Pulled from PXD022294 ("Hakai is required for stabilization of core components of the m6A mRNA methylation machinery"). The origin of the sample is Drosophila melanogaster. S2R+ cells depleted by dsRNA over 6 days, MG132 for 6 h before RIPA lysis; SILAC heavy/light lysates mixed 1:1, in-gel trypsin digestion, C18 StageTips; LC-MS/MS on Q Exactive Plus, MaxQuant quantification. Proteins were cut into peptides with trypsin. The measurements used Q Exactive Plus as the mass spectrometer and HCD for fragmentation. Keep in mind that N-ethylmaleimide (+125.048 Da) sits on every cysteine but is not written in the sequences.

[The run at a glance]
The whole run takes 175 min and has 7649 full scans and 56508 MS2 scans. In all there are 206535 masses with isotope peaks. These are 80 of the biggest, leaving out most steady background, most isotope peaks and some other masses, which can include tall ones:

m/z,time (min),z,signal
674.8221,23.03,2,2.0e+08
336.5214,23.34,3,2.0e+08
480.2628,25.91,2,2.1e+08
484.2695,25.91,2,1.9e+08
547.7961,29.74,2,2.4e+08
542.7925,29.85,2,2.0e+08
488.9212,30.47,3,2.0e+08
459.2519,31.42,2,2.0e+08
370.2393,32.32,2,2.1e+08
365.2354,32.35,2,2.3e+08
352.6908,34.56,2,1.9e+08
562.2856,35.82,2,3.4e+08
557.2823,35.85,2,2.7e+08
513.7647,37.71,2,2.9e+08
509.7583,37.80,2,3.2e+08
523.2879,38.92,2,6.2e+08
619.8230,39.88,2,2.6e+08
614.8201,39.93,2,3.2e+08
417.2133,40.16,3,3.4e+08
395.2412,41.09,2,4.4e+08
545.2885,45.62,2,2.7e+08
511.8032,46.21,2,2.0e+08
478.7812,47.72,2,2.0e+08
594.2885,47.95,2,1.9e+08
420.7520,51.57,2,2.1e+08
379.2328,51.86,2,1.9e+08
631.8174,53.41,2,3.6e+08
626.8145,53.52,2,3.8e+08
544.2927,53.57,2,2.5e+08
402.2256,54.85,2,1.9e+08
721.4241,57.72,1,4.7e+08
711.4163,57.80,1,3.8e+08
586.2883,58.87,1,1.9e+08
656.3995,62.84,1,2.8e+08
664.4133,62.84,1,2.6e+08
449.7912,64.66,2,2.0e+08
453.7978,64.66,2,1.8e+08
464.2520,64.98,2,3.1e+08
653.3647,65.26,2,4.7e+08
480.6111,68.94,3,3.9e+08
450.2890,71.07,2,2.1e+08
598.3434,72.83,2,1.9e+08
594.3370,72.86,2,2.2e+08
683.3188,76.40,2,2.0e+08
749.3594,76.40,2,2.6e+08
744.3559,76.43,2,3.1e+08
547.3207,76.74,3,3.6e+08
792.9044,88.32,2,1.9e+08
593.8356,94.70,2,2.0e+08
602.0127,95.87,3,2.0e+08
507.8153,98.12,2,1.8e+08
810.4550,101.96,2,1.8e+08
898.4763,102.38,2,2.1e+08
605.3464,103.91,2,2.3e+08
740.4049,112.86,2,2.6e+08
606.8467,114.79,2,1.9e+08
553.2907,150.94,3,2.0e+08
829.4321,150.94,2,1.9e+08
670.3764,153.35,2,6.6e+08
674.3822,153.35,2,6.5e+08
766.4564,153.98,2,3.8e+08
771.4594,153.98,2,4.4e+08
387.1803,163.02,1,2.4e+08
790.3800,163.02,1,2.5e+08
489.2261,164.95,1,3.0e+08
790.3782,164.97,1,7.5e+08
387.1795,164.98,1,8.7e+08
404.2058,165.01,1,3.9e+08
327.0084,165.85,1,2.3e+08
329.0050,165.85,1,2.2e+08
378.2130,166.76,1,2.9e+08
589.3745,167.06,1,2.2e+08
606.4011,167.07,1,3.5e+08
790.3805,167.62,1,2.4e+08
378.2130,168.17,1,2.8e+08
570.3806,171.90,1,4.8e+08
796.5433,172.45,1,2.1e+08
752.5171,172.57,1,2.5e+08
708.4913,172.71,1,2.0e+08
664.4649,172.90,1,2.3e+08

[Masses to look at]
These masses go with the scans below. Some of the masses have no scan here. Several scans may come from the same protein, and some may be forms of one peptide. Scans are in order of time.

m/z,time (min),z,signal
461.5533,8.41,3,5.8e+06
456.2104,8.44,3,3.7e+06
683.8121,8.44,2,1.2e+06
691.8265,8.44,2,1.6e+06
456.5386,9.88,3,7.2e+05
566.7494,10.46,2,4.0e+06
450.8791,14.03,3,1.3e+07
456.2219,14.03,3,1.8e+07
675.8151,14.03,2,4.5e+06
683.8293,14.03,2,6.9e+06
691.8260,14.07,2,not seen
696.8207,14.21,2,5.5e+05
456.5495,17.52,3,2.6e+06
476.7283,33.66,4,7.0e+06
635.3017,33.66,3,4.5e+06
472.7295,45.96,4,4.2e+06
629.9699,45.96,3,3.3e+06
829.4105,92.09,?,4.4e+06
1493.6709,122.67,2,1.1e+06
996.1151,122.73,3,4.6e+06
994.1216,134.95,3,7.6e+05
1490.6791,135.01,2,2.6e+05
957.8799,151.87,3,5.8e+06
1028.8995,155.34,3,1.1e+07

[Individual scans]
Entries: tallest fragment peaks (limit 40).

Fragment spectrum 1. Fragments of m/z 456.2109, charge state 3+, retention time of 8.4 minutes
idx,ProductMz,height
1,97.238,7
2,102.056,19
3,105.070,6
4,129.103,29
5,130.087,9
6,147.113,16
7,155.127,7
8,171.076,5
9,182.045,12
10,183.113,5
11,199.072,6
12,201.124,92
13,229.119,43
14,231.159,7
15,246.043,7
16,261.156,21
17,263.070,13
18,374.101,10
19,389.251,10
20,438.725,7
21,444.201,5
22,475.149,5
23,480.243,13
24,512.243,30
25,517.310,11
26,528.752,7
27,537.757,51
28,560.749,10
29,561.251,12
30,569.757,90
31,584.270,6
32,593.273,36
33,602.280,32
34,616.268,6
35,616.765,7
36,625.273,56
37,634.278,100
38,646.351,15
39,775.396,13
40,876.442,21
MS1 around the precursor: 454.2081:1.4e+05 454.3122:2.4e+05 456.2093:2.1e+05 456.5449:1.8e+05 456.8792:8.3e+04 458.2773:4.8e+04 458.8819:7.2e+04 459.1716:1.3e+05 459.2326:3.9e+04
Peak identities:
  147.11 y(1)
  261.16 y(2)
  389.25 y(3)
  517.31 y(4)
  646.35 y(5)
  775.40 y(6)
  876.44 y(7)
  438.73 y(7)^2
  512.24 y(8)^2
  569.76 y(9)^2
  634.28 y(10)^2
  229.12 b(2)
  129.10 y(1)-18
  130.09 y(1)-17
  480.24 y(8)-64^2
  537.76 y(9)-64^2
  560.75 y(9)-18^2
  602.28 y(10)-64^2
  625.27 y(10)-18^2
  201.12 a(2)
  263.07 internal-DM(+15.99)
  102.06 E immonium
  561.25 y(9)-18^2 13C
Leading candidate: VEDM(+15.99)TEEQKNK (99%)

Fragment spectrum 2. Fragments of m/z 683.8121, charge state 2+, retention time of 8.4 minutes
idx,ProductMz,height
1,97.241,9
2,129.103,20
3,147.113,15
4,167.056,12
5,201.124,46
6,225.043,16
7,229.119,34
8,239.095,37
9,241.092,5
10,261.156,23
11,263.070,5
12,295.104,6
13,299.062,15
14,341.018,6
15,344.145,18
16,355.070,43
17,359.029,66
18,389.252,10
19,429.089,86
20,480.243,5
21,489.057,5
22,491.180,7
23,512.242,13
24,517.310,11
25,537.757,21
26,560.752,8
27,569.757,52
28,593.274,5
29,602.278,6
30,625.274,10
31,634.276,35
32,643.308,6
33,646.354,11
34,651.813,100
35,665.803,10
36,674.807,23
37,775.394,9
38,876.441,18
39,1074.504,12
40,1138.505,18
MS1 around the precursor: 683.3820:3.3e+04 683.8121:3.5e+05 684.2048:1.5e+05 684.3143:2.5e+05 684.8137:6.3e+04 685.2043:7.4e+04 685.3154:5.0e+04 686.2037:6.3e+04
The same neutral mass as scan 1, at another charge and at about the same time. Recurring here: scan 1's y(3), y(4), y(5), y(6), y(7), y(8)^2, y(9)^2 and y(10)^2.
Peak identities:
  147.11 y(1)
  261.16 y(2)
  389.25 y(3)
  517.31 y(4)
  646.35 y(5)
  775.39 y(6)
  876.44 y(7)
  512.24 y(8)^2
  1138.51 y(9)
  569.76 y(9)^2
  634.28 y(10)^2
  229.12 b(2)
  344.15 b(3)
  491.18 b(4)
  129.10 y(1)-18
  480.24 y(8)-64^2
  1074.50 y(9)-64
  537.76 y(9)-64^2
  560.75 y(9)-18^2
  602.28 y(10)-64^2
  625.27 y(10)-18^2
  201.12 a(2)
  651.81 prec-64^2
  674.81 prec-18^2
  263.07 internal-DM(+15.99)
Leading candidate: VEDM(+15.99)TEEQKNK (99%)

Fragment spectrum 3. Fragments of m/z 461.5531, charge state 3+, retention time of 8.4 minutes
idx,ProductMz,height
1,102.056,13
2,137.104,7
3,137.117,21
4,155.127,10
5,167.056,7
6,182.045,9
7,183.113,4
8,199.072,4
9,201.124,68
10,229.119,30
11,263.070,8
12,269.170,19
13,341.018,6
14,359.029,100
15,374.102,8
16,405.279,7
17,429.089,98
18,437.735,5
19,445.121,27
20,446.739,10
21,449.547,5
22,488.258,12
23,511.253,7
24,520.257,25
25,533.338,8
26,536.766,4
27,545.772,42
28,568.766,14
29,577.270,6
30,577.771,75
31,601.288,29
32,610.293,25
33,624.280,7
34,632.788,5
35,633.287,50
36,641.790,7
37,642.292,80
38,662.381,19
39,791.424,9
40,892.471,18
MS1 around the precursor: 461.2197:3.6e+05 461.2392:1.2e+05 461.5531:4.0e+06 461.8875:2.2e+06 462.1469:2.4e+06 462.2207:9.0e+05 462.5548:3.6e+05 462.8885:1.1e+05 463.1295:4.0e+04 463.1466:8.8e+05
Relative to scan 1, this peptide measures about 16.03 Da heavier. The peaks in common include scan 1's b(2). Shifted by that mass: scan 1's y(3) to 405.28, y(4) to 533.34, y(5) to 662.38, y(6) to 791.42, y(7) to 892.47.
Peak identities:
  155.13 y(1)
  269.17 y(2)
  405.28 y(3)
  533.34 y(4)
  662.38 y(5)
  791.42 y(6)
  892.47 y(7)
  446.74 y(7)^2
  520.26 y(8)^2
  577.77 y(9)^2
  642.29 y(10)^2
  229.12 b(2)
  137.12 y(1)-18
  437.74 y(7)-18^2
  488.26 y(8)-64^2
  511.25 y(8)-18^2
  545.77 y(9)-64^2
  568.77 y(9)-18^2
  610.29 y(10)-64^2
  633.29 y(10)-18^2
  201.12 a(2)
  263.07 internal-DM(+15.99)
  102.06 E immonium
Leading candidate: VEDM(+15.99)TEEQK(+8.01)NK(+8.01) (99%)

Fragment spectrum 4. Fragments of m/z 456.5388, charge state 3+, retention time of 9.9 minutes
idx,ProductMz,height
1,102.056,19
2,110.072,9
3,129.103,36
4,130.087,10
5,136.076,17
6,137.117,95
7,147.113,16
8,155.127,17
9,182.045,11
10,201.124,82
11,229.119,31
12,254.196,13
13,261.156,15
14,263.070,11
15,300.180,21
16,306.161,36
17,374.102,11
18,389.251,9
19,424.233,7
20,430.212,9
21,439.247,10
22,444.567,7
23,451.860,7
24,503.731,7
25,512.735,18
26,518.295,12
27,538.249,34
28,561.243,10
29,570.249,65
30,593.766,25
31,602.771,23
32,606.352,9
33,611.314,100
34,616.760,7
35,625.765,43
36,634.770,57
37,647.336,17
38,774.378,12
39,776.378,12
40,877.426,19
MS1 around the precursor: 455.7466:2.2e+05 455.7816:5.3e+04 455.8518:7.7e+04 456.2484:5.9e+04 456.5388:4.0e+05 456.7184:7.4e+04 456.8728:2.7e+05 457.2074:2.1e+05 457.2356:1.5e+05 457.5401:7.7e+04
Relative to scan 1, the neutral mass is about 0.98 Da heavier. The peaks in common include scan 1's b(2), y(1), y(2) and y(3). Shifted by that mass, divided by the ion's charge: that scan's y(4) to 518.30, y(5) to 647.34, y(6) to 776.38, y(7) to 877.43, y(8)^2 to 512.74.
Peak identities:
  147.11 y(1)
  261.16 y(2)
  389.25 y(3)
  518.30 y(4)
  647.34 y(5)
  776.38 y(6)
  877.43 y(7)
  512.74 y(8)^2
  570.25 y(9)^2
  634.77 y(10)^2
  229.12 b(2)
  129.10 y(1)-18
  130.09 y(1)-17
  430.21 y(7)-18^2
  503.73 y(8)-18^2
  538.25 y(9)-64^2
  561.24 y(9)-18^2
  602.77 y(10)-64^2
  625.77 y(10)-18^2
  201.12 a(2)
  263.07 internal-DM(+15.99)
  102.06 E immonium
Leading candidate: VEDM(+15.99)TEEQ(+0.98)KNK (99%)

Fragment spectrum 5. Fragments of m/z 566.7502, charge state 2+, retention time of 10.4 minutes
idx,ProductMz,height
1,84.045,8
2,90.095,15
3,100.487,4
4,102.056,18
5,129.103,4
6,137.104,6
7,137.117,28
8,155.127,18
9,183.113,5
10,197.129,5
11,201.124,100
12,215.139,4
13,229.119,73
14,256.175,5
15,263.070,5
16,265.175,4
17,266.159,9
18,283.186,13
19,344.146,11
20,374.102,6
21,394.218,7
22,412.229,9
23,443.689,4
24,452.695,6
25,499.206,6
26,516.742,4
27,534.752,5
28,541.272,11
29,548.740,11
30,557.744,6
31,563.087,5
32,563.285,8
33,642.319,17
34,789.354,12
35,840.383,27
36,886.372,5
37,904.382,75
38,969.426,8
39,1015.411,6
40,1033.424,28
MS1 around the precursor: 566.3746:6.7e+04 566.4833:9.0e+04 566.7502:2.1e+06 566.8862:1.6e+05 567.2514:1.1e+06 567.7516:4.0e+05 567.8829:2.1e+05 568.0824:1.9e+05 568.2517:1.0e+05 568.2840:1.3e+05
Relative to scan 3, the neutral mass is about 250.15 Da lighter. The peaks in common include that scan's b(2) and y(1). Shifted by that mass, divided by the ion's charge: scan 3's y(4) to 283.19 (y(2) here), y(5) to 412.23 (y(3) here), y(6) to 541.27 (y(4) here), y(7) to 642.32 (y(5) here), y(9)^2 to 452.70 (y(7)^2 here).
Peak identities:
  155.13 y(1)
  283.19 y(2)
  412.23 y(3)
  541.27 y(4)
  642.32 y(5)
  789.35 y(6)
  904.38 y(7)
  452.70 y(7)^2
  1033.42 y(8)
  229.12 b(2)
  344.15 b(3)
  137.12 y(1)-18
  265.18 y(2)-18
  266.16 y(2)-17
  394.22 y(3)-18
  840.38 y(7)-64
  886.37 y(7)-18
  443.69 y(7)-18^2
  969.43 y(8)-64
  1015.41 y(8)-18
  201.12 a(2)
  534.75 prec-64^2
  557.74 prec-18^2
  263.07 internal-DM(+15.99)
  84.05 E-18 immonium
  102.06 E immonium
Leading candidate: VEDM(+15.99)TEEQK(+8.01) (99%)

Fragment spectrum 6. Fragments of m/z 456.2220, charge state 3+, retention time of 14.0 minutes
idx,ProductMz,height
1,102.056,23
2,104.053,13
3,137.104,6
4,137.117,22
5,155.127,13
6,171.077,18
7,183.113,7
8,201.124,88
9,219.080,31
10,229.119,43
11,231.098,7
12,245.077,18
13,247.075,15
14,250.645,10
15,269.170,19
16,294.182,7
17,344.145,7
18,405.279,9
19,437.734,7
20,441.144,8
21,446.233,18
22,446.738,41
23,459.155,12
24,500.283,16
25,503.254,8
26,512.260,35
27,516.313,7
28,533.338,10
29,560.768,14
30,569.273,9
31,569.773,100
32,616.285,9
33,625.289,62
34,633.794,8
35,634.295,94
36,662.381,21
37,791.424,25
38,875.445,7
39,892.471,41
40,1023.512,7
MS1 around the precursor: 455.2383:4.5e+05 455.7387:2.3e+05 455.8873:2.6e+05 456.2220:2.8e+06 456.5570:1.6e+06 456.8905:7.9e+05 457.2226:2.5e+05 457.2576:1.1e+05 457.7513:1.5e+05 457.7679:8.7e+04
Against scan 3, this peptide measures about 15.99 Da lighter. The peaks in common include scan 3's y(1), y(2), y(3), y(4), y(5), y(6), y(7) and y(7)^2. Shifted by that mass, divided by the ion's charge: that scan's y(8)^2 to 512.26, y(9)^2 to 569.77, y(10)^2 to 634.30.
Peak identities:
  155.13 y(1)
  269.17 y(2)
  405.28 y(3)
  533.34 y(4)
  662.38 y(5)
  791.42 y(6)
  892.47 y(7)
  446.74 y(7)^2
  1023.51 y(8)
  512.26 y(8)^2
  569.77 y(9)^2
  634.30 y(10)^2
  229.12 b(2)
  344.15 b(3)
  137.12 y(1)-18
  516.31 y(4)-17
  875.45 y(7)-17
  437.73 y(7)-18^2
  503.25 y(8)-18^2
  560.77 y(9)-18^2
  625.29 y(10)-18^2
  201.12 a(2)
  219.08 internal-DM-28
  231.10 internal-TE
  245.08 internal-ED
  247.08 internal-DM
  102.06 E immonium
  104.05 M immonium
Leading candidate: VEDMTEEQK(+8.01)NK(+8.01) (99%)

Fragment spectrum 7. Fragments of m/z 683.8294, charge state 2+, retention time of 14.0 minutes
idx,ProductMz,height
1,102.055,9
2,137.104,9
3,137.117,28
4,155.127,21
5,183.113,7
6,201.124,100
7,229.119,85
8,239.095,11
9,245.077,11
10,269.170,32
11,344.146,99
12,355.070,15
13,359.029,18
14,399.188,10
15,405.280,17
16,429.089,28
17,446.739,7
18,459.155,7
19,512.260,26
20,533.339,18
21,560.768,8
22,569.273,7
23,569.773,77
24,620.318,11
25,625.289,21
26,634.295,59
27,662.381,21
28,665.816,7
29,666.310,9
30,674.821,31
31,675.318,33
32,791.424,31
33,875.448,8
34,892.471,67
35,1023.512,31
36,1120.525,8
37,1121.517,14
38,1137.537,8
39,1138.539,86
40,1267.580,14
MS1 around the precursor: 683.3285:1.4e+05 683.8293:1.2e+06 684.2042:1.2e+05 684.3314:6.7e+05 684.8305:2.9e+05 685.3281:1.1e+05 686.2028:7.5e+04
Same neutral mass as scan 6, in a different charge state and at about the same time. Recurring here: scan 6's y(5), y(6), y(7), y(7)^2, y(8), y(8)^2, y(9)^2 and y(10)^2.
Peak identities:
  155.13 y(1)
  269.17 y(2)
  405.28 y(3)
  533.34 y(4)
  662.38 y(5)
  791.42 y(6)
  892.47 y(7)
  446.74 y(7)^2
  1023.51 y(8)
  512.26 y(8)^2
  1138.54 y(9)
  569.77 y(9)^2
  1267.58 y(10)
  634.30 y(10)^2
  229.12 b(2)
  344.15 b(3)
  137.12 y(1)-18
  875.45 y(7)-17
  1120.53 y(9)-18
  1121.52 y(9)-17
  560.77 y(9)-18^2
  625.29 y(10)-18^2
  201.12 a(2)
  674.82 prec-18^2
  675.32 prec-17^2
  245.08 internal-ED
  102.06 E immonium
Leading candidate: VEDMTEEQK(+8.01)NK(+8.01) (99%)

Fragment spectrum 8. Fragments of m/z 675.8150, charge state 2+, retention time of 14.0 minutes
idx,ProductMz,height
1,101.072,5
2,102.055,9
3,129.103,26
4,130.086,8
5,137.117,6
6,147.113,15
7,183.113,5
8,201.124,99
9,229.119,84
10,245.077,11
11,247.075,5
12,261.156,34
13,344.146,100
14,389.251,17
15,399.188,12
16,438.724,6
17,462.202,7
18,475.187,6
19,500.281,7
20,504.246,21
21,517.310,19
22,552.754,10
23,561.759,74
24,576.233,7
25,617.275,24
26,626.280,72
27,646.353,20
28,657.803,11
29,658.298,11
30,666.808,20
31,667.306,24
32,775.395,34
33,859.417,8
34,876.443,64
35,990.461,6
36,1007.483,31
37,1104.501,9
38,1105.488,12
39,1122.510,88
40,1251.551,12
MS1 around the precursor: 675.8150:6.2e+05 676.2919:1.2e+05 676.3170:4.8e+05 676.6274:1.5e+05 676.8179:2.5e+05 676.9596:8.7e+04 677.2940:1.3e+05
Compared with scan 2, the neutral mass is about 15.99 Da lighter. The peaks in common include that scan's b(3), y(1), y(2), y(3), y(4), y(5), y(6) and y(7). Moved by the same mass, divided by the ion's charge: scan 2's b(4) to 475.19, y(8)^2 to 504.25, y(9) to 1122.51, y(9)^2 to 561.76, y(10)^2 to 626.28.
Peak identities:
  147.11 y(1)
  261.16 y(2)
  389.25 y(3)
  517.31 y(4)
  646.35 y(5)
  775.40 y(6)
  876.44 y(7)
  438.72 y(7)^2
  1007.48 y(8)
  504.25 y(8)^2
  1122.51 y(9)
  561.76 y(9)^2
  1251.55 y(10)
  626.28 y(10)^2
  229.12 b(2)
  344.15 b(3)
  475.19 b(4)
  576.23 b(5)
  129.10 y(1)-18
  130.09 y(1)-17
  500.28 y(4)-17
  859.42 y(7)-17
  990.46 y(8)-17
  1104.50 y(9)-18
  1105.49 y(9)-17
  552.75 y(9)-18^2
  617.28 y(10)-18^2
  201.12 a(2)
  666.81 prec-18^2
  667.31 prec-17^2
  245.08 internal-ED
  247.08 internal-DM
  101.07 Q immonium
  102.06 E immonium
Leading candidate: VEDMTEEQKNK (99%)

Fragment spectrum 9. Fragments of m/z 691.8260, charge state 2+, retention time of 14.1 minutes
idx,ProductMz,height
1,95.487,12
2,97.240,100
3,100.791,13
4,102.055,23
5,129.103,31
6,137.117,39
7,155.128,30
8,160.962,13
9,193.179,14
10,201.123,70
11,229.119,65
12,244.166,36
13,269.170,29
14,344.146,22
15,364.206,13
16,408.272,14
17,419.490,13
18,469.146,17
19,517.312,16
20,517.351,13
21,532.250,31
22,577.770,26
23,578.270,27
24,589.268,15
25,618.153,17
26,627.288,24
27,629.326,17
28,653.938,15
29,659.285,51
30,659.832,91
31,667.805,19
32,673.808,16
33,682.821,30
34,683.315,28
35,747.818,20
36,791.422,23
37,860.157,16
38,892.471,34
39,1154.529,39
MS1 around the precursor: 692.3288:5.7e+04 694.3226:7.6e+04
Same neutral mass as scan 3, in a different charge state, but 6 min later. The peaks in common include that scan's b(2), y(1), y(2), y(6), y(7) and y(9)^2.
Peak identities:
  155.13 y(1)
  269.17 y(2)
  791.42 y(6)
  892.47 y(7)
  1154.53 y(9)
  577.77 y(9)^2
  229.12 b(2)
  344.15 b(3)
  137.12 y(1)-18
  201.12 a(2)
  659.83 prec-64^2
  682.82 prec-18^2
  683.32 prec-17^2
  102.06 E immonium
  578.27 y(9)^2 13C
Leading candidate: VEDM(+15.99)TEEQK(+8.01)NK(+8.01) (99%)

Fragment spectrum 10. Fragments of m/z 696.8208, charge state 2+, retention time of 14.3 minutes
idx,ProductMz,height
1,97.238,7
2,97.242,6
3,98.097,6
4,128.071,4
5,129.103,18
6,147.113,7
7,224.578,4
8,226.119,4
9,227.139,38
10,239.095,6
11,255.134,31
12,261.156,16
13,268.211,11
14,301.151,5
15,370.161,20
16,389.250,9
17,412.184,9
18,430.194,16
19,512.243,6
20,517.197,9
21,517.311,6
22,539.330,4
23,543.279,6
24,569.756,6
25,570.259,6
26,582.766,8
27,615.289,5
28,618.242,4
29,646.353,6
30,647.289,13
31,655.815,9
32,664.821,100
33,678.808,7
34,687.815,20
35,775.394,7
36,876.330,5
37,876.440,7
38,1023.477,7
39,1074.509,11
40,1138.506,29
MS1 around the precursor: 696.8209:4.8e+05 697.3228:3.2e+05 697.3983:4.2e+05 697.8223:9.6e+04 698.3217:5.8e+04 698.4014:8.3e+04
Compared with scan 1, this peptide measures about 26.02 Da heavier. Shared peaks include that scan's y(2), y(3), y(4), y(5), y(6), y(7), y(8)^2 and y(9)^2. Moved by the same mass: scan 1's b(2) to 255.13.
Peak identities:
  147.11 y(1)
  261.16 y(2)
  389.25 y(3)
  517.31 y(4)
  646.35 y(5)
  775.39 y(6)
  876.44 y(7)
  1023.48 y(8)
  512.24 y(8)^2
  1138.51 y(9)
  569.76 y(9)^2
  255.13 b(2)
  370.16 b(3)
  517.20 b(4)
  618.24 b(5)
  876.33 b(7)
  129.10 y(1)-18
  1074.51 y(9)-64
  98.10 a(1)
  227.14 a(2)
  664.82 prec-64^2
  687.82 prec-18^2
  570.26 y(9)^2 13C
Leading candidate: (+26.02)-VEDM(+15.99)TEEQKNK (70%); or another sequence or form (30%)

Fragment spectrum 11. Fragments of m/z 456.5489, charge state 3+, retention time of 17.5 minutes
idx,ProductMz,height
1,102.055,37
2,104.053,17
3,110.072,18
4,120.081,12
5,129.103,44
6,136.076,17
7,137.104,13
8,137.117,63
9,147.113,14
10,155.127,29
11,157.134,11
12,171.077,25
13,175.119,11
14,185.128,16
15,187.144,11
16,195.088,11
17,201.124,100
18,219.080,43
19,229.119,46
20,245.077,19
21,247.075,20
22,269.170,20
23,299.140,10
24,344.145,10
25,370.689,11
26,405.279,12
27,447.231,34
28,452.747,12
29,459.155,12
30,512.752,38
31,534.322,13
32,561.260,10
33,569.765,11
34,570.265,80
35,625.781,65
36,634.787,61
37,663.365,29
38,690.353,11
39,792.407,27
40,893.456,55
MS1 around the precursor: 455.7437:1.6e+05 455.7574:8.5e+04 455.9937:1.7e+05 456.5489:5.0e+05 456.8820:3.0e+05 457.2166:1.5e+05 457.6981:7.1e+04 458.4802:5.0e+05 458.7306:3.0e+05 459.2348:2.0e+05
Peak identities: no assignments
Leading candidate: no peptide assigned

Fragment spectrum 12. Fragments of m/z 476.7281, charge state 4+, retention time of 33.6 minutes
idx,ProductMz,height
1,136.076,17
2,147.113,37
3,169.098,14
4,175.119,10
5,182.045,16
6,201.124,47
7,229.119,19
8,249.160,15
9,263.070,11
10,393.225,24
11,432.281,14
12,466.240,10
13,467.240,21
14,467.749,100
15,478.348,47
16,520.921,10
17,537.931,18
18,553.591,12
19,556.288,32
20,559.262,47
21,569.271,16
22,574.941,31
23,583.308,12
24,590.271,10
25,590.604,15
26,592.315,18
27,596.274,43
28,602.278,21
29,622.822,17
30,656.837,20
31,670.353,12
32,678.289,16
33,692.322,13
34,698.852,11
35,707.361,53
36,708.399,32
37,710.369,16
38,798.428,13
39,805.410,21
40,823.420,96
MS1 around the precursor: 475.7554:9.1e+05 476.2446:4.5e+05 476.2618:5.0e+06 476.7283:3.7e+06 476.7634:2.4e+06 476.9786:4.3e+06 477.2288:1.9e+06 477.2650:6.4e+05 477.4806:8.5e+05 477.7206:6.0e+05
Against scan 1, the neutral mass is about 537.27 Da heavier. Shared peaks include scan 1's b(2). Moved by the same mass, divided by the ion's charge: scan 1's y(2) to 798.43 (y(6) here), y(7)^2 to 707.36 (y(11)^2 here).
Peak identities:
  175.12 y(1)
  393.23 y(3)
  556.29 y(4)
  798.43 y(6)
  592.32 y(9)^2
  656.84 y(10)^2
  707.36 y(11)^2
  520.92 y(12)^3
  559.26 y(13)^3
  602.28 y(14)^3
  229.12 b(2)
  583.31 y(9)-18^2
  698.85 y(11)-17^2
  201.12 a(2)
  136.08 Y immonium
Leading candidate: VEDM(+15.99)TEEQKNKYFAR (99%)
Looks chimeric with: KDFETALK (2+, m/z 476.26): y(1) 147.11, y(4) 432.28, b(6) 692.32, b(7) 805.41, y(7) 823.42

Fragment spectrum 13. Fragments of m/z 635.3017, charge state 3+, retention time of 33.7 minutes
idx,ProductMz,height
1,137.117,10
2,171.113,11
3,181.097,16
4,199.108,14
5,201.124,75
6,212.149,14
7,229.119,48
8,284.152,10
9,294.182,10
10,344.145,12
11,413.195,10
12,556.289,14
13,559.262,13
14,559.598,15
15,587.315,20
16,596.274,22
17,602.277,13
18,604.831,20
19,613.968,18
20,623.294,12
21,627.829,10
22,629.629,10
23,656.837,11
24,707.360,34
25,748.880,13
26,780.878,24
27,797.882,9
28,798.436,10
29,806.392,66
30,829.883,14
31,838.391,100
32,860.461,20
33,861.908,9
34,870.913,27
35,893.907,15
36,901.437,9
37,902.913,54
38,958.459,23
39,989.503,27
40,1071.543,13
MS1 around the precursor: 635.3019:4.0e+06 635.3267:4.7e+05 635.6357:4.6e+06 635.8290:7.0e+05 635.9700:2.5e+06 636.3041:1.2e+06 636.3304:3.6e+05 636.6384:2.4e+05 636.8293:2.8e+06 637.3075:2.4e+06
Same neutral mass as scan 12, at another charge and at about the same time. The peaks in common include that scan's b(2), y(4), y(10)^2, y(11)^2, y(13)^3 and y(14)^3.
Peak identities:
  556.29 y(4)
  656.84 y(10)^2
  707.36 y(11)^2
  780.88 y(12)^2
  838.39 y(13)^2
  559.26 y(13)^3
  902.91 y(14)^2
  602.28 y(14)^3
  229.12 b(2)
  344.15 b(3)
  748.88 y(12)-64^2
  806.39 y(13)-64^2
  870.91 y(14)-64^2
  893.91 y(14)-18^2
  201.12 a(2)
  613.97 prec-64^3
  629.63 prec-17^3
  559.60 y(13)^3 13C
Leading candidate: VEDM(+15.99)TEEQKNKYFAR (99%)

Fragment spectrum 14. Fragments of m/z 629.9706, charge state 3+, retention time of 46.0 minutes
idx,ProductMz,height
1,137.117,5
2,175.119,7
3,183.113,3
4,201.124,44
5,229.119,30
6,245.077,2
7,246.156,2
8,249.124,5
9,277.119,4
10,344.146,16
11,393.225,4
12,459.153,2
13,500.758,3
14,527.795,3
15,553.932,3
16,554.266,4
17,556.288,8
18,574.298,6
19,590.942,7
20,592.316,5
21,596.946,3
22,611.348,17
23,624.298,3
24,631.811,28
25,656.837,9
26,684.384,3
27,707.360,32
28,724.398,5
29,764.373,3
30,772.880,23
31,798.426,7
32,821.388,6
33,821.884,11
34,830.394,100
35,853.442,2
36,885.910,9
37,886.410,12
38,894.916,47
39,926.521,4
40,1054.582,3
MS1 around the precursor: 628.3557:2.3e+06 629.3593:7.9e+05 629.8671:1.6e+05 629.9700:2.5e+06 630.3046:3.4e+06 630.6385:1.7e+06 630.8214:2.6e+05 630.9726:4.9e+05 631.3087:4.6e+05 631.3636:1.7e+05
Relative to scan 13, the neutral mass is about 15.99 Da lighter. Recurring here: scan 13's b(2), b(3), y(4), y(10)^2 and y(11)^2. Shifted by that mass, divided by the ion's charge: that scan's y(12)^2 to 772.88, y(13)^2 to 830.39, y(13)^3 to 553.93, y(14)^2 to 894.92, y(14)^3 to 596.95.
Peak identities:
  175.12 y(1)
  246.16 y(2)
  393.23 y(3)
  556.29 y(4)
  684.38 y(5)
  798.43 y(6)
  926.52 y(7)
  1054.58 y(8)
  527.80 y(8)^2
  592.32 y(9)^2
  656.84 y(10)^2
  707.36 y(11)^2
  772.88 y(12)^2
  830.39 y(13)^2
  553.93 y(13)^3
  894.92 y(14)^2
  596.95 y(14)^3
  229.12 b(2)
  344.15 b(3)
  764.37 y(12)-17^2
  821.39 y(13)-18^2
  885.91 y(14)-18^2
  886.41 y(14)-17^2
  201.12 a(2)
  624.30 prec-17^3
  245.08 internal-ED
  554.27 y(13)^3 13C
  821.88 y(13)-18^2 13C
Leading candidate: VEDMTEEQKNKYFAR (99%)

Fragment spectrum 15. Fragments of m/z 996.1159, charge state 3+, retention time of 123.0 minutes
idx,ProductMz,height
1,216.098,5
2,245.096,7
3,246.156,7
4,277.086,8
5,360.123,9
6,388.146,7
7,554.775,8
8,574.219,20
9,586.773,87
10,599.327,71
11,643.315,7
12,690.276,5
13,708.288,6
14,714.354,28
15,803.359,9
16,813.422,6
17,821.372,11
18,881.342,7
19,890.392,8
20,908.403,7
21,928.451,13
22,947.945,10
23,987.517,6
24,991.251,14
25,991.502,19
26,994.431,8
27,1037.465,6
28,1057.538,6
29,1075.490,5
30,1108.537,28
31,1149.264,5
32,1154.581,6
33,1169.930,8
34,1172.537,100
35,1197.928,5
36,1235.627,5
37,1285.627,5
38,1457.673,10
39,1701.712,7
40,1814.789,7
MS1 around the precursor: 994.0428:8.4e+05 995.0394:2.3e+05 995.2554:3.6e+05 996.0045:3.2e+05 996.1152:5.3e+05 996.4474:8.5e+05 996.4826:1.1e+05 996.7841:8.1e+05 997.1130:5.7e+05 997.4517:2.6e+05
Peak identities:
  246.16 y(2)
  599.33 y(5)
  714.35 y(6)
  813.42 y(7)
  928.45 y(8)
  1075.49 y(9)
  1172.54 y(10)
  586.77 y(10)^2
  1285.63 y(11)
  643.32 y(11)^2
  1457.67 y(13)
  277.09 b(2)
  708.29 b(7)
  821.37 b(8)
  908.40 b(9)
  1701.71 b(16)
  1814.79 b(17)
  1108.54 y(10)-64
  554.78 y(10)-64^2
  360.12 b(3)-18
  690.28 b(7)-18
  803.36 b(8)-18
  890.39 b(9)-18
  1037.47 b(10)-18
  216.10 internal-QS
  245.10 internal-PM(+15.99)
  388.15 internal-SQGD
  574.22 internal-PM(+15.99)DVD
Leading candidate: M(+15.99)ETTASALSFMQSQGDIPM(+15.99)DVDPQQAR (99%)

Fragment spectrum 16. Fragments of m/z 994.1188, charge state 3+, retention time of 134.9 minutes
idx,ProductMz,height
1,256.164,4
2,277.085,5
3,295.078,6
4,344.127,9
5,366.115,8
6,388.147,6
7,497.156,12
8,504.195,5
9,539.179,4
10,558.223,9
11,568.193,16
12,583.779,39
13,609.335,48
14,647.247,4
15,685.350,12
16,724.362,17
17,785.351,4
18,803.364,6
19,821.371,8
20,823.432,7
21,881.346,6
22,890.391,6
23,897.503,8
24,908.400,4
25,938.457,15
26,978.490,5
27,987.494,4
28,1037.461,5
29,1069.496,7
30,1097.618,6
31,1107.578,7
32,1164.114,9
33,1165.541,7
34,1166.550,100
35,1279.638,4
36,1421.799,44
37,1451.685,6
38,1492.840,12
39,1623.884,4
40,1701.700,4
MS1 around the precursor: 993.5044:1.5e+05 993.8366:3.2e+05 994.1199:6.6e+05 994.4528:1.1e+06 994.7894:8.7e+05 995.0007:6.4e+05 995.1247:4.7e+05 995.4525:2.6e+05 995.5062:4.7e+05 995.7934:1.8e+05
Relative to scan 15, this peptide measures about 5.99 Da lighter. Shared peaks include that scan's b(2), b(8), b(9) and b(16). Moved by the same mass, divided by the ion's charge: scan 15's y(9) to 1069.50, y(10) to 1166.55, y(10)^2 to 583.78, y(11) to 1279.64, y(13) to 1451.69.
Peak identities:
  256.16 y(2)
  609.34 y(5)
  724.36 y(6)
  823.43 y(7)
  938.46 y(8)
  1069.50 y(9)
  1166.55 y(10)
  583.78 y(10)^2
  1279.64 y(11)
  1451.69 y(13)
  277.09 b(2)
  821.37 b(8)
  908.40 b(9)
  1701.70 b(16)
  803.36 b(8)-18
  890.39 b(9)-18
  1037.46 b(10)-18
  344.13 internal-PMD
  388.15 internal-SQGD
  558.22 internal-PMDVD
Leading candidate: M(+15.99)ETTASALSFMQSQGDIPMDVDPQQAR(+10.01) (90%)

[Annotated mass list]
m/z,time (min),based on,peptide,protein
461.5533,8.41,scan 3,VEDM(+15.99)TEEQK(+8.01)NK(+8.01),Stip1
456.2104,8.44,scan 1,VEDM(+15.99)TEEQKNK,Stip1
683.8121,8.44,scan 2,VEDM(+15.99)TEEQKNK,Stip1
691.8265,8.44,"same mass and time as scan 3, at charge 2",VEDM(+15.99)TEEQK(+8.01)NK(+8.01),Stip1
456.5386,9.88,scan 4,VEDM(+15.99)TEEQ(+0.98)KNK,Stip1
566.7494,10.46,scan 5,VEDM(+15.99)TEEQK(+8.01),Stip1
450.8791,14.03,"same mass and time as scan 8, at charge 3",VEDMTEEQKNK,Stip1
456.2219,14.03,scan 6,VEDMTEEQK(+8.01)NK(+8.01),Stip1
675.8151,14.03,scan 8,VEDMTEEQKNK,Stip1
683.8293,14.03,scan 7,VEDMTEEQK(+8.01)NK(+8.01),Stip1
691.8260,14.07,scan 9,VEDM(+15.99)TEEQK(+8.01)NK(+8.01),Stip1
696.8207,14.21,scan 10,(+26.02)-VEDM(+15.99)TEEQKNK (uncertain),"Stip1, if the peptide is right"
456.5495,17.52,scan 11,no label,-
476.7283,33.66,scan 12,VEDM(+15.99)TEEQKNKYFAR,Stip1
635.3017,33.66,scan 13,VEDM(+15.99)TEEQKNKYFAR,Stip1
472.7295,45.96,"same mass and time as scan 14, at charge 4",VEDMTEEQKNKYFAR,Stip1
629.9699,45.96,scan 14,VEDMTEEQKNKYFAR,Stip1
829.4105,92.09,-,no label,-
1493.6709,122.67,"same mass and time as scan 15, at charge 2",M(+15.99)ETTASALSFMQSQGDIPM(+15.99)DVDPQQAR,Stip1
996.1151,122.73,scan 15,M(+15.99)ETTASALSFMQSQGDIPM(+15.99)DVDPQQAR,Stip1
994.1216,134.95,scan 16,M(+15.99)ETTASALSFMQSQGDIPMDVDPQQAR(+10.01),Stip1
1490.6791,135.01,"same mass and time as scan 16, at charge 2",M(+15.99)ETTASALSFMQSQGDIPMDVDPQQAR(+10.01),Stip1
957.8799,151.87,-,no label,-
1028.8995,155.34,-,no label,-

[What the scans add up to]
- Scans 1, 2, 3, 4, 5, 6, 7, 8, 9, 12, 13, 14, 15 and 16: 4 peptides of Stress-induced-phosphoprotein 1 (Stip1, Q9VPN5). These scans cover residues 113-139 and 162-176 of its 490 residues. Scan 10 may belong here too.